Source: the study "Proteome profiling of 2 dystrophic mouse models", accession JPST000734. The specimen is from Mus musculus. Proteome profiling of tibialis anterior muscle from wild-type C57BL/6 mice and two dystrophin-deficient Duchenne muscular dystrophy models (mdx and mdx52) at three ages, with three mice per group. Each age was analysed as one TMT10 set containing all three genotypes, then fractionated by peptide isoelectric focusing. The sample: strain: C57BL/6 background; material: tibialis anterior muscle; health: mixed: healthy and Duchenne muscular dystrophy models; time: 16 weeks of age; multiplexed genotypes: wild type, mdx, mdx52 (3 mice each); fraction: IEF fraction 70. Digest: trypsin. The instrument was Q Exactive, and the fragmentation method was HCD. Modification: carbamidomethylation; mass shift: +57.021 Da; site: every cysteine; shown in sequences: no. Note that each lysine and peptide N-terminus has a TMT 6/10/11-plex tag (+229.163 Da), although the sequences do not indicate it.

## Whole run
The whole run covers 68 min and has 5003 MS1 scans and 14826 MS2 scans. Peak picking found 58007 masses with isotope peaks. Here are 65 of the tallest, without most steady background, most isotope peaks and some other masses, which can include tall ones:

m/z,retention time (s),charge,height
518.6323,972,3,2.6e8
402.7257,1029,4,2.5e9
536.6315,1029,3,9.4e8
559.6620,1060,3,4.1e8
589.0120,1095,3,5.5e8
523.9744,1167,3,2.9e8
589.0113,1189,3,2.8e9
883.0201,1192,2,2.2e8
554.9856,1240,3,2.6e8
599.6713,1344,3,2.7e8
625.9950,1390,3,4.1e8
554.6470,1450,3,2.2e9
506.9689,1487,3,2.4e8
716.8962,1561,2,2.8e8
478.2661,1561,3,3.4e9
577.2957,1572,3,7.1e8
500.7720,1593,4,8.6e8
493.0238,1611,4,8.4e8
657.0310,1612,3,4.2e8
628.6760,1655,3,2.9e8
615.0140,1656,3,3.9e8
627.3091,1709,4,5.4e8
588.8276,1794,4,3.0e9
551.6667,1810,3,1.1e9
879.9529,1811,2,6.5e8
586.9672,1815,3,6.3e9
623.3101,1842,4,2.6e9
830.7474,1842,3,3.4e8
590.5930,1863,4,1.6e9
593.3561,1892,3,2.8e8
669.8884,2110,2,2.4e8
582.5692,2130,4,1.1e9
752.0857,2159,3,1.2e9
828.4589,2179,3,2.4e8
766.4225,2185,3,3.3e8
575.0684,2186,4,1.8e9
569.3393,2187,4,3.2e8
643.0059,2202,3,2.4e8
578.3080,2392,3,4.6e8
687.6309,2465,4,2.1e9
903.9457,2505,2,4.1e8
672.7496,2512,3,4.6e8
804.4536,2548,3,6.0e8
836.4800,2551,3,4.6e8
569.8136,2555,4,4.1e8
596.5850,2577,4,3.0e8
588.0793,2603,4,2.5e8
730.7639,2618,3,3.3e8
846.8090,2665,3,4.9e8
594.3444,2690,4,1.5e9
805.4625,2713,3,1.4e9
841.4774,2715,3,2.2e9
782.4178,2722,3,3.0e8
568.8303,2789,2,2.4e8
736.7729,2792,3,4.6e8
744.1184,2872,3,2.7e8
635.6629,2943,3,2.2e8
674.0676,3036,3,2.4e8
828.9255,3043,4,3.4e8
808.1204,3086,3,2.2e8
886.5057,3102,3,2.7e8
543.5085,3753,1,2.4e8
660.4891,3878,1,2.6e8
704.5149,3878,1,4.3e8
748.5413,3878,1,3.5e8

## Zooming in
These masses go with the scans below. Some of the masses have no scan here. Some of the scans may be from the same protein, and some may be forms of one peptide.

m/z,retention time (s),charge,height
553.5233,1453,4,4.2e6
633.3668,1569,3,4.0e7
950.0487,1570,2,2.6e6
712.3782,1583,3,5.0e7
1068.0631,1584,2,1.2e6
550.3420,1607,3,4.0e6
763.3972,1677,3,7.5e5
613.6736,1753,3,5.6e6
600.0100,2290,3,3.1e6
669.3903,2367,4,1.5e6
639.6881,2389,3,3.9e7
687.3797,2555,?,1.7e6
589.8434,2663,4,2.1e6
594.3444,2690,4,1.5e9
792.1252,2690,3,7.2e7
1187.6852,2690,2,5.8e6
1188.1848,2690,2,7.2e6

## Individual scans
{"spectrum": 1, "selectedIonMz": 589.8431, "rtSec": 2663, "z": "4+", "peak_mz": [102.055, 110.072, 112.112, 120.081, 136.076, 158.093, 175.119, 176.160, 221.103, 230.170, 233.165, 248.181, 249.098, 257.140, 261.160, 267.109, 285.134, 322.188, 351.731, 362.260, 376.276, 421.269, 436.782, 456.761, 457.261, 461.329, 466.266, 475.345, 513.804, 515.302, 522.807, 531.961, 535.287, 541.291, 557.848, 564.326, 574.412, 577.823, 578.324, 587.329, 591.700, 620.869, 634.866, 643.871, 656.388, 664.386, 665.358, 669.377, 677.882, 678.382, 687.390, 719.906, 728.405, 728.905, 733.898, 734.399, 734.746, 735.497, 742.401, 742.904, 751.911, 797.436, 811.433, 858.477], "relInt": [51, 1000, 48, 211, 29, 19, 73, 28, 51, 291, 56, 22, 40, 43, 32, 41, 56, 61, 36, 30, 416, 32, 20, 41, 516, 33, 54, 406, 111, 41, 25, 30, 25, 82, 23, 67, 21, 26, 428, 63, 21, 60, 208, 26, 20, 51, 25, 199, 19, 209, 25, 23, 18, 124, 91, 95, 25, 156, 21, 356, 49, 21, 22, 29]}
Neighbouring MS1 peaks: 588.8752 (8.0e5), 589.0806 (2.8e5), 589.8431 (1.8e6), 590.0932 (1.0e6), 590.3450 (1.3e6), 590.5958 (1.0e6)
Proposed sequence: unidentified

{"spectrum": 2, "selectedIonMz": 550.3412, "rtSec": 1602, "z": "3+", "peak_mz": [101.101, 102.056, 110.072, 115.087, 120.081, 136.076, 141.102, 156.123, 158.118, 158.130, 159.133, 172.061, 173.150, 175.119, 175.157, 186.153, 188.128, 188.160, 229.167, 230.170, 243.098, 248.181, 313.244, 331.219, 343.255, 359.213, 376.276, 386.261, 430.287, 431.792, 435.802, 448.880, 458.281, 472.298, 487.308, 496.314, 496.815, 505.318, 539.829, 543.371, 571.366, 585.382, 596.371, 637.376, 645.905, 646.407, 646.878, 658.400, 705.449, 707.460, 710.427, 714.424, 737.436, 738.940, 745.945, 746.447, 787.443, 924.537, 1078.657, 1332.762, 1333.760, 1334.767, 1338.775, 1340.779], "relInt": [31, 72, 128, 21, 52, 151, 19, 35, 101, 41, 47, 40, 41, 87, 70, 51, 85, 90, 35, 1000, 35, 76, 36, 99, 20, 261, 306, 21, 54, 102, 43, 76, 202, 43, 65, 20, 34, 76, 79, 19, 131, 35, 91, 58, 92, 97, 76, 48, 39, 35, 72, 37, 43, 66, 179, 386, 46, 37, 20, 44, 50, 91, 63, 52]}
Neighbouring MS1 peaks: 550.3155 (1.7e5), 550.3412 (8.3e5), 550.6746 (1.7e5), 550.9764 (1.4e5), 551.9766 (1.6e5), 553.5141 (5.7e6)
Proposed sequence: EVLSEKEK
Probability: 0.99
Fragment matches:
376.276: y1+
505.318: y2+
431.792: y3++
496.314: y4++
1078.657: y5+
539.829: y5++
596.371: y6++
645.905: y7++
359.213: b1+
458.281: b2+
571.366: b3+
658.400: b4+
787.443: b5+
637.376: b7++
487.308: y2-H2O+
331.219: a1+
430.287: a2+
543.371: a3+
102.056: E immonium
230.170: whole tag
646.407: y7++ isotope

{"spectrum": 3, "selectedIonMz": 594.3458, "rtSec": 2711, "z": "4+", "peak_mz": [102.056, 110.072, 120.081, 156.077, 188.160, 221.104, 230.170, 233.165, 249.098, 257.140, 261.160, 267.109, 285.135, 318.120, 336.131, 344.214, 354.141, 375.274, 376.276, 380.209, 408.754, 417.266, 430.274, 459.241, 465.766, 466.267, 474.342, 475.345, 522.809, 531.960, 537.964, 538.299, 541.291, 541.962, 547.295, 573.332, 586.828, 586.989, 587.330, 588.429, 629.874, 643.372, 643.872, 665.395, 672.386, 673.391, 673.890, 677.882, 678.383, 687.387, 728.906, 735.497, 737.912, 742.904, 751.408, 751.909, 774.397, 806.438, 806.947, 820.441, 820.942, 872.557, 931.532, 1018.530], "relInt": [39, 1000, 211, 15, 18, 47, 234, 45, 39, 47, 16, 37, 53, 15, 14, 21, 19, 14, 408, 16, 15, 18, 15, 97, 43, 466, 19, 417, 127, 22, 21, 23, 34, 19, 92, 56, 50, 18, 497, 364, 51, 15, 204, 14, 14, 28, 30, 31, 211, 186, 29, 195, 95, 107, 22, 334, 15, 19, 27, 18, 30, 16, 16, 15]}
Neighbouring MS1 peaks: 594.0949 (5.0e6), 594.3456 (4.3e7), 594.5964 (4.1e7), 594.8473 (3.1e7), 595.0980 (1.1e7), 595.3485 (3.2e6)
Proposed sequence: NDKDIELSEHFLVK
Probability: 0.99
Fragment matches:
376.276: y1+
475.345: y2+
588.429: y3+
735.497: y4+
872.557: y5+
344.214: b1+
459.241: b2+
408.754: b3++
931.532: b4+
466.267: b4++
522.809: b5++
587.330: b6++
643.872: b7++
687.387: b8++
751.909: b9++
820.441: b10++
547.295: b10+++
678.383: b8-H2O++
742.904: b9-H2O++
233.165: int(FL-CO)
249.098: int(EH-H2O)
257.140: int(HF-CO)
261.160: int(FL)
267.109: int(EH)
285.135: int(HF)
336.131: int(SEH-H2O)
354.141: int(SEH)
102.056: E immonium
110.072: H immonium
120.081: F immonium
230.170: whole tag
820.942: b10++ isotope

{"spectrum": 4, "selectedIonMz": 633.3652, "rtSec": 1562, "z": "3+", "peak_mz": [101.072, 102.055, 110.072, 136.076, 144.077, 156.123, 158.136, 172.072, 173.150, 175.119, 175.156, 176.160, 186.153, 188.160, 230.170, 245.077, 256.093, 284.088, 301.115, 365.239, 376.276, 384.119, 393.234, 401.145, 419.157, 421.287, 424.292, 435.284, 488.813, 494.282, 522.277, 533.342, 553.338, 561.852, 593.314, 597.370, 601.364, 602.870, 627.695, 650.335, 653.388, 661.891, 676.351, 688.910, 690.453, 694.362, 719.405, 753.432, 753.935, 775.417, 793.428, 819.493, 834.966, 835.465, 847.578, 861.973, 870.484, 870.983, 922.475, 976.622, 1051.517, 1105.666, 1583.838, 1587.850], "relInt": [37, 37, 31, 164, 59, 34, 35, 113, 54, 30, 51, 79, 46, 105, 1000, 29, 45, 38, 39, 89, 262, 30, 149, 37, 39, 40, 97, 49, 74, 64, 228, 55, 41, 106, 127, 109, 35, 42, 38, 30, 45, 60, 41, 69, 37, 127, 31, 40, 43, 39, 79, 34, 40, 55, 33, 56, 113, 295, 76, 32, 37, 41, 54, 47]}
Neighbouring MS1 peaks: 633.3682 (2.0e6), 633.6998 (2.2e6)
Proposed sequence: YEATVEENKK
Probability: 0.99
Fragment matches:
376.276: y1+
847.578: y3+
424.292: y3++
976.622: y4+
488.813: y4++
1105.666: y5+
553.338: y5++
602.870: y6++
653.388: y7++
688.910: y8++
753.432: y9++
393.234: b1+
522.277: b2+
593.314: b3+
694.362: b4+
793.428: b5+
922.475: b6+
1051.517: b7+
676.351: b4-H2O+
775.417: b5-H2O+
365.239: a1+
494.282: a2+
627.695: precursor-NH3+++
102.055: E immonium
136.076: Y immonium
230.170: whole tag
753.935: y9++ isotope

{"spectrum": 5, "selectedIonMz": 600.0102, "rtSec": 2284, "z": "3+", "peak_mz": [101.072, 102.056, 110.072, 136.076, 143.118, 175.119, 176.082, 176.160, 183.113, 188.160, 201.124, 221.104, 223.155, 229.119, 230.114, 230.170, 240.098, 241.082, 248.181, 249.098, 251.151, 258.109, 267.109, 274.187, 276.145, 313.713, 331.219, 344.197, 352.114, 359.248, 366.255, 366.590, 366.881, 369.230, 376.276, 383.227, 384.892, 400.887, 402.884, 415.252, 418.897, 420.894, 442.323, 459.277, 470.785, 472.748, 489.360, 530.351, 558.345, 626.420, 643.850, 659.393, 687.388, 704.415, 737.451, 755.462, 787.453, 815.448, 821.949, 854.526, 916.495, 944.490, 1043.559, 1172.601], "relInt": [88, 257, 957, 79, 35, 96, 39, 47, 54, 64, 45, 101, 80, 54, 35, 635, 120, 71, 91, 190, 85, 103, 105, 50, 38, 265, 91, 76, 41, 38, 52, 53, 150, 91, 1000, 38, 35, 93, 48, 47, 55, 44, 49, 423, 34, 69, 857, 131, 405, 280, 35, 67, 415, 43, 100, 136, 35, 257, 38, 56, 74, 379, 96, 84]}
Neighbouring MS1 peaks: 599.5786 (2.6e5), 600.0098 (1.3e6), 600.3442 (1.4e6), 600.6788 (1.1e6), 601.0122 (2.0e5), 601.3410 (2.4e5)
Proposed sequence: TQVEQEVEHLK
Probability: 0.99
Fragment matches:
376.276: y1+
489.360: y2+
626.420: y3+
313.713: y3++
755.462: y4+
854.526: y5+
331.219: b1+
459.277: b2+
558.345: b3+
687.388: b4+
815.448: b5+
944.490: b6+
1043.559: b7+
1172.601: b8+
359.248: y1-NH3+
737.451: y4-H2O+
369.230: y4-H2O++
530.351: a3+
659.393: a4+
787.453: a5+
916.495: a6+
201.124: int(VE-CO)
223.155: int(HL-CO)
229.119: int(VE)
230.114: int(EQ-CO)
240.098: int(EQ-H2O)
249.098: int(EH-H2O)
251.151: int(HL)
258.109: int(EQ)
267.109: int(EH)
101.072: Q immonium
102.056: E immonium
110.072: H immonium
230.170: whole tag

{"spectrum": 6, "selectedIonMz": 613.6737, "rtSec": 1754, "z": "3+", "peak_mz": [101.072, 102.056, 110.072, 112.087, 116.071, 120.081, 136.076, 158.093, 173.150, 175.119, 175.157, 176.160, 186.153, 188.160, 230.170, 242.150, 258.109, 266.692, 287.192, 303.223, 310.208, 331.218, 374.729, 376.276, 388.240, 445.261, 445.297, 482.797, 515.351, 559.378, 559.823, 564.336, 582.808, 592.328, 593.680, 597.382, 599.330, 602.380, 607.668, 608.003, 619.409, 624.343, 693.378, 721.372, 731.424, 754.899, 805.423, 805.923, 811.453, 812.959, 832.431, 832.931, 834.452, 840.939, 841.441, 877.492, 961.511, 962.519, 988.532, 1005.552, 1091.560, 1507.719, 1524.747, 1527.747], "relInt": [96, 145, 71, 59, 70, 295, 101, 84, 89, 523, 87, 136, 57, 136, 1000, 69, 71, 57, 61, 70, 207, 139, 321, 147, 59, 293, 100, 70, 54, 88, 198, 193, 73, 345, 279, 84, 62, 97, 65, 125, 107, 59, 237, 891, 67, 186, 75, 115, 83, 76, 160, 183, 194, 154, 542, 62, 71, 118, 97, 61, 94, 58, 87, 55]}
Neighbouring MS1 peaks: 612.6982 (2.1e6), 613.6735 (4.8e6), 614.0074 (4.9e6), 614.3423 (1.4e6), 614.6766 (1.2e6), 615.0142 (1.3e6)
Proposed sequence: TGGFEIQEESKR
Probability: 0.99
Fragment matches:
175.119: y1+
266.692: y2++
619.409: y3+
310.208: y3++
374.729: y4++
877.492: y5+
1005.552: y6+
559.823: y7++
624.343: y8++
754.899: y11++
331.218: b1+
388.240: b2+
445.261: b3+
592.328: b4+
721.372: b5+
834.452: b6+
962.519: b7+
1091.560: b8+
158.093: y1-NH3+
515.351: y2-NH3+
602.380: y3-NH3+
731.424: y4-NH3+
988.532: y6-NH3+
303.223: a1+
564.336: a4+
693.378: a5+
607.668: precursor-H2O+++
242.150: int(IQ)
258.109: int(QE)
445.297: int(SK)
101.072: Q immonium
102.056: E immonium
112.087: R-NH3 immonium
120.081: F immonium
230.170: whole tag
608.003: precursor-H2O+++ isotope

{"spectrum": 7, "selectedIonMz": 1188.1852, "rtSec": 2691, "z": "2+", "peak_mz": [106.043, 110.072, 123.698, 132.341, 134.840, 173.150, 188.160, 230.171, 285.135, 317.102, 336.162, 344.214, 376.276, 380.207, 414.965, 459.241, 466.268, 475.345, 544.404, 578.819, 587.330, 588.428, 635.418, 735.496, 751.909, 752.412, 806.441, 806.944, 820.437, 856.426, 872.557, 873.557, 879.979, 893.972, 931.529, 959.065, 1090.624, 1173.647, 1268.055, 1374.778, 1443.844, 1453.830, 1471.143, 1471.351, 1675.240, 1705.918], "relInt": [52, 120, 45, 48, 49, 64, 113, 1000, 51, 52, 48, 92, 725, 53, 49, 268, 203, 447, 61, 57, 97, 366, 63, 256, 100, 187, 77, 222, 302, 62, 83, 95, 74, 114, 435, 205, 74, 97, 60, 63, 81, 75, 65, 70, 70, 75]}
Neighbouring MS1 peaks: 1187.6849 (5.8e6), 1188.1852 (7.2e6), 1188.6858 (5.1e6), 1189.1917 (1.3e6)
Proposed sequence: NDKDIELSEHFLVK isolated at M+1
Probability: 0.99
Fragment matches:
376.276: y1+
475.345: y2+
588.428: y3+
735.496: y4+
872.557: y5+
1443.844: y10+
344.214: b1+
459.241: b2+
931.529: b4+
1173.647: b6+
751.909: b9++
820.437: b10++
893.972: b11++
285.135: int(HF)
110.072: H immonium
230.171: whole tag
752.412: b9++ isotope
873.557: y5+ isotope

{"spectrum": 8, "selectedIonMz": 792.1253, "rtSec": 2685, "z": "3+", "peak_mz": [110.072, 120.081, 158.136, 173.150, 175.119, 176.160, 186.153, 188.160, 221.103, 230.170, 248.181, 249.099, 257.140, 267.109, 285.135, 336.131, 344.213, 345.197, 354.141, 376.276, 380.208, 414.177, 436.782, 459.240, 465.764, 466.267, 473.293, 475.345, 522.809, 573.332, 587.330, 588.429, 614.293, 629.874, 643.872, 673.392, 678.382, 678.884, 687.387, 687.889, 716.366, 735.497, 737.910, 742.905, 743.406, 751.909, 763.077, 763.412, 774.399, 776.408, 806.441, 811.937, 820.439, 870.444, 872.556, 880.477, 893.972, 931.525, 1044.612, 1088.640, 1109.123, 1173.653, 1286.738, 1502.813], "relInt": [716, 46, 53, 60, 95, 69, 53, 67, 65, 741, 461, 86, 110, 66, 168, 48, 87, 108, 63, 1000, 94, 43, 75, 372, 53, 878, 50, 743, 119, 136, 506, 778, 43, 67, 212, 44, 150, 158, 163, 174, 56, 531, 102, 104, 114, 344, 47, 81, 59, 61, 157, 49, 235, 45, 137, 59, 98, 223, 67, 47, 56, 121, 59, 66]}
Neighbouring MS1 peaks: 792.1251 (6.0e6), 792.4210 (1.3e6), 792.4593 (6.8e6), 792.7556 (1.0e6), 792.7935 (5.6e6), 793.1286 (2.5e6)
Same neutral mass as scan 3, at another charge and at about the same time. Shared peaks include scan 3's b8++, b9++, b10++, y1+, y2+, y3+, y4+ and y5+.
Proposed sequence: NDKDIELSEHFLVK
Probability: 0.99
Fragment matches:
376.276: y1+
475.345: y2+
588.429: y3+
735.497: y4+
872.556: y5+
436.782: y5++
1088.640: y7+
344.213: b1+
459.240: b2+
931.525: b4+
466.267: b4++
1044.612: b5+
522.809: b5++
1173.653: b6+
587.330: b6++
1286.738: b7+
643.872: b7++
687.387: b8++
1502.813: b9+
751.909: b9++
820.439: b10++
893.972: b11++
678.382: b8-H2O++
742.905: b9-H2O++
249.099: int(EH-H2O)
257.140: int(HF-CO)
267.109: int(EH)
285.135: int(HF)
336.131: int(SEH-H2O)
354.141: int(SEH)
414.177: int(EHF)
473.293: int(DK)
110.072: H immonium
120.081: F immonium
230.170: whole tag
678.884: b8-H2O++ isotope
687.889: b8++ isotope
743.406: b9-H2O++ isotope

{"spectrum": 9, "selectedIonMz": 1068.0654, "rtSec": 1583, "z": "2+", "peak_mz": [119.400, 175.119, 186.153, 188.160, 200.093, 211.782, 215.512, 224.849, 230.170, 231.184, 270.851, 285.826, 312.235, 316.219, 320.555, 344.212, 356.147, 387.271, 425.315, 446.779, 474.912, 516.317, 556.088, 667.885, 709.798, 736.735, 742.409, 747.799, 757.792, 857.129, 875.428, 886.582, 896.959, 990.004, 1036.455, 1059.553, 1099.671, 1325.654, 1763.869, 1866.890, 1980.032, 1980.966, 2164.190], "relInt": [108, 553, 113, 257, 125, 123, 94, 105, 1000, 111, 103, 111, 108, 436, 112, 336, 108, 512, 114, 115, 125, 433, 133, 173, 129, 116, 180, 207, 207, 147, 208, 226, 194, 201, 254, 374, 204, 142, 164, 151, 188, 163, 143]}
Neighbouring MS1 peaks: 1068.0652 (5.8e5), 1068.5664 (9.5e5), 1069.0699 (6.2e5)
Proposed sequence: NTCNSTEKPEELVR
Probability: 0.90
Fragment matches:
175.119: y1+
387.271: y3+
516.317: y4+
742.409: y6+
1099.671: y7+
344.212: b1+
1036.455: b7+
316.219: a1+
1059.553: precursor-NH3++
356.147: int(PEE)
230.170: whole tag

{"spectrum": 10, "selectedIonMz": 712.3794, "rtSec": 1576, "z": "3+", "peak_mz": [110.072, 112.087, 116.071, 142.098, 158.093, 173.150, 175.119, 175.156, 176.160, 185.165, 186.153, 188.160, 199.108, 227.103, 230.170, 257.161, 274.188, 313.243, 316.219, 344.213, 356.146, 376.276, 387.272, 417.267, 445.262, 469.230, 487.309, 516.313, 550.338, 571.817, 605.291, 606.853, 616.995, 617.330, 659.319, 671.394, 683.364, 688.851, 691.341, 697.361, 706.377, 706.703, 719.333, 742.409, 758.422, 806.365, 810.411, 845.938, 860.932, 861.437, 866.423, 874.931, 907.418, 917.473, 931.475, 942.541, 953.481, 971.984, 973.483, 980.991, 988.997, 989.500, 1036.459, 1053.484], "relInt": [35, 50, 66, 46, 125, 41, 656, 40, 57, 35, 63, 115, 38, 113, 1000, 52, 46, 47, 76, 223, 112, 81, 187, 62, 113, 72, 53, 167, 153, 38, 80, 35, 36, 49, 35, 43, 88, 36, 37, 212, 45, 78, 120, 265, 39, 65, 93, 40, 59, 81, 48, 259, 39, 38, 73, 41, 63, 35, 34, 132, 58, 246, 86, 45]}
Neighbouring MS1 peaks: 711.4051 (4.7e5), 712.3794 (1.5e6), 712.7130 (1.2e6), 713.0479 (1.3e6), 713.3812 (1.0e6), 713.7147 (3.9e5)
The same neutral mass as scan 9, at another charge and at about the same time. The peaks in common include that scan's b1+, b7+, y1+, y3+, y4+ and y6+.
Proposed sequence: NTCNSTEKPEELVR
Probability: 0.99
Fragment matches:
175.119: y1+
274.188: y2+
387.272: y3+
516.313: y4+
742.409: y6+
550.338: y7++
845.938: y12++
344.213: b1+
445.262: b2+
605.291: b3+
719.333: b4+
806.365: b5+
907.418: b6+
1036.459: b7+
697.361: b8++
810.411: b10++
874.931: b11++
931.475: b12++
158.093: y1-NH3+
257.161: y2-NH3+
688.851: b8-NH3++
866.423: b11-NH3++
316.219: a1+
417.267: a2+
691.341: a4+
706.377: precursor-H2O+++
706.703: precursor-NH3+++
199.108: int(PE-CO)
227.103: int(PE)
356.146: int(PEE)
469.230: int(PEEL)
487.309: int(EK)
112.087: R-NH3 immonium
230.170: whole tag

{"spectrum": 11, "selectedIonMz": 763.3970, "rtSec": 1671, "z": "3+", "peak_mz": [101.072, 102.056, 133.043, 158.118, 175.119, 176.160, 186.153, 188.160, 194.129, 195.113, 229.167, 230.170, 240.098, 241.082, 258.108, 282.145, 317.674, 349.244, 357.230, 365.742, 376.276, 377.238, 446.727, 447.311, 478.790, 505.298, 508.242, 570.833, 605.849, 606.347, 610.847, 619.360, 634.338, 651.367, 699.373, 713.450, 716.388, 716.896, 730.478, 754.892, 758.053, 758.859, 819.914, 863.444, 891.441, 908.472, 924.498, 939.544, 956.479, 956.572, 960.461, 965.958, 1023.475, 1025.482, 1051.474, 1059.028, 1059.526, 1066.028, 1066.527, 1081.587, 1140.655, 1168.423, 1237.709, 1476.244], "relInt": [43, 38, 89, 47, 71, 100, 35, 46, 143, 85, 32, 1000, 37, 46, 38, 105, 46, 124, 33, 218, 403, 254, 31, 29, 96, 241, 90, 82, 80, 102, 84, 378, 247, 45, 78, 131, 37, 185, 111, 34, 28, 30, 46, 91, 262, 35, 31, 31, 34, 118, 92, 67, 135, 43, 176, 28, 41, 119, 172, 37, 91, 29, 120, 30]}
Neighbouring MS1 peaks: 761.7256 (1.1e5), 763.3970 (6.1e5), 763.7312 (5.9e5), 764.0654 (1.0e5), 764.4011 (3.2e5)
Proposed sequence: FQEQECPPSPEPTRK
Probability: 0.99
Fragment matches:
376.276: y1+
730.478: y4+
365.742: y4++
956.572: y6+
478.790: y6++
1140.655: y8+
570.833: y8++
1237.709: y9+
619.360: y9++
699.373: y10++
956.479: y14++
377.238: b1+
505.298: b2+
634.338: b3+
891.441: b5+
1051.474: b6+
713.450: y4-NH3+
357.230: y4-NH3++
939.544: y6-NH3+
610.847: y9-NH3++
754.892: y11-H2O++
349.244: a1+
606.347: a3+
863.444: a5+
1023.475: a6+
195.113: int(PP)
240.098: int(QE-H2O)
258.108: int(QE)
282.145: int(PPS)
508.242: int(PPSPE)
101.072: Q immonium
102.056: E immonium
133.043: C(cam) immonium
230.170: whole tag

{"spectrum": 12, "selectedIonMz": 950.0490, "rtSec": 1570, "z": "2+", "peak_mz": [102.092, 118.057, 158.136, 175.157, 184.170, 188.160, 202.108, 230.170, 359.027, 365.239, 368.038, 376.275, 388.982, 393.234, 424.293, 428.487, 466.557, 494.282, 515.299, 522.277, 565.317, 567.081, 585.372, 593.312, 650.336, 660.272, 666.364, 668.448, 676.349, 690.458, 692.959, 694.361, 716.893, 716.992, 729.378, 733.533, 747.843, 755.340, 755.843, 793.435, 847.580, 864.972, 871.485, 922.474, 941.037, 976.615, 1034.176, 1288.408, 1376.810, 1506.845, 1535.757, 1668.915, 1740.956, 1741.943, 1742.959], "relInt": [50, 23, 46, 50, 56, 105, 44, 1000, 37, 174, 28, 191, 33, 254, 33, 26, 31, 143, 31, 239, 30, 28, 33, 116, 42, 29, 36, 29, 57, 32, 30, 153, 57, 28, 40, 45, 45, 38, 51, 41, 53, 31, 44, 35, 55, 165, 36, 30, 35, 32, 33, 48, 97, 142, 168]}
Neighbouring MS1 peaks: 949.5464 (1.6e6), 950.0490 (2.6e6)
Proposed sequence: YEATVEENKK isolated at M+1
Probability: 0.99
Fragment matches:
376.275: y1+
733.533: y2+
847.580: y3+
976.615: y4+
1376.810: y8+
393.234: b1+
522.277: b2+
593.312: b3+
694.361: b4+
793.435: b5+
922.474: b6+
676.349: b4-H2O+
365.239: a1+
494.282: a2+
565.317: a3+
666.364: a4+
941.037: precursor-NH3++
230.170: whole tag

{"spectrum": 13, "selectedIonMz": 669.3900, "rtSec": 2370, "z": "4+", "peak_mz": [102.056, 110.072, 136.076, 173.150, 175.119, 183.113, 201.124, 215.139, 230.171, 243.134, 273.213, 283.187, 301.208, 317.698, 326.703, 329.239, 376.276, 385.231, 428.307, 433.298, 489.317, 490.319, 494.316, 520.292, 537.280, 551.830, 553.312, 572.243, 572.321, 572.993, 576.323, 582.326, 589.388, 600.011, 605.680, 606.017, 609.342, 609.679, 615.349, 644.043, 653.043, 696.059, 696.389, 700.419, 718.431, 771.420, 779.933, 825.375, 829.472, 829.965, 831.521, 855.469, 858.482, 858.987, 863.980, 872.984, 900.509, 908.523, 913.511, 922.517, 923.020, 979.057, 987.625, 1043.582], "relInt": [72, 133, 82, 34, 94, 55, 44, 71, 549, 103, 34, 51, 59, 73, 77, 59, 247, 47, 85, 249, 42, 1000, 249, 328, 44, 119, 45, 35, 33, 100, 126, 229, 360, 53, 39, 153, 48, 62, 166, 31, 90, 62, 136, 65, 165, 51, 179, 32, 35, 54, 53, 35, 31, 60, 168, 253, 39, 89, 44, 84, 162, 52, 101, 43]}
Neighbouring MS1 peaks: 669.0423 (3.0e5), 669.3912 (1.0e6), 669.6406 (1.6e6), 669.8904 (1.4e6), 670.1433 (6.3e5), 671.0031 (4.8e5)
Proposed sequence: ATLKDDRGQDVSVLEVGGK
Probability: 0.99
Fragment matches:
376.276: y1+
433.298: y2+
490.319: y3+
589.388: y4+
718.431: y5+
831.521: y6+
301.208: b1+
987.625: b5+
494.316: b5++
551.830: b6++
779.933: b10++
520.292: b10+++
829.472: b11++
553.312: b11+++
872.984: b12++
582.326: b12+++
922.517: b13++
615.349: b13+++
979.057: b14++
653.043: b14+++
1043.582: b15++
696.059: b15+++
700.419: y5-H2O+
771.420: b10-NH3++
863.980: b12-H2O++
913.511: b13-H2O++
273.213: a1+
215.139: int(TL)
243.134: int(LE)
102.056: E immonium
230.171: whole tag
696.389: b15+++ isotope
923.020: b13++ isotope

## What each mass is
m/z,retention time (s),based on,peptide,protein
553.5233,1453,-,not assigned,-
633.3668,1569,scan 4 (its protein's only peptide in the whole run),YEATVEENKK,Mycbp (rests on one peptide)
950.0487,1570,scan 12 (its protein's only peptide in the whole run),YEATVEENKK isolated at M+1,Mycbp (rests on one peptide)
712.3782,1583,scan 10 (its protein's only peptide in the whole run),NTCNSTEKPEELVR,Rcsd1 (rests on one peptide)
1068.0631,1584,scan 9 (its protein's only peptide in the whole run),NTCNSTEKPEELVR,Rcsd1 (rests on one peptide)
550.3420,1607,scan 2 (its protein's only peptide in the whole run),EVLSEKEK,Rprd1b (rests on one peptide)
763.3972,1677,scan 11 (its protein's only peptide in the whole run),FQEQECPPSPEPTRK,Rras2 (rests on one peptide)
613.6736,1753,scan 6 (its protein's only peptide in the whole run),TGGFEIQEESKR,Parp9 (rests on one peptide)
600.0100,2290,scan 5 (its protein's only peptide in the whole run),TQVEQEVEHLK,Optn (rests on one peptide)
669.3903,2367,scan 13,ATLKDDRGQDVSVLEVGGK,Myom2
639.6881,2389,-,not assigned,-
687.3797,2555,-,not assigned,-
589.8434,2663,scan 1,not assigned,-
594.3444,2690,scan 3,NDKDIELSEHFLVK,Myom2
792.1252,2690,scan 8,NDKDIELSEHFLVK,Myom2
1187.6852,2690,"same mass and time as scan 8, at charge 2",NDKDIELSEHFLVK,Myom2
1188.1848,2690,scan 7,NDKDIELSEHFLVK isolated at M+1,Myom2

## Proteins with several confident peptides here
- Scans 3, 7, 8 and 13: 2 peptides of Myomesin 2 (Myom2, Q14BI5). These scans cover residues 1200-1218 and 1381-1394 of its 1463 residues.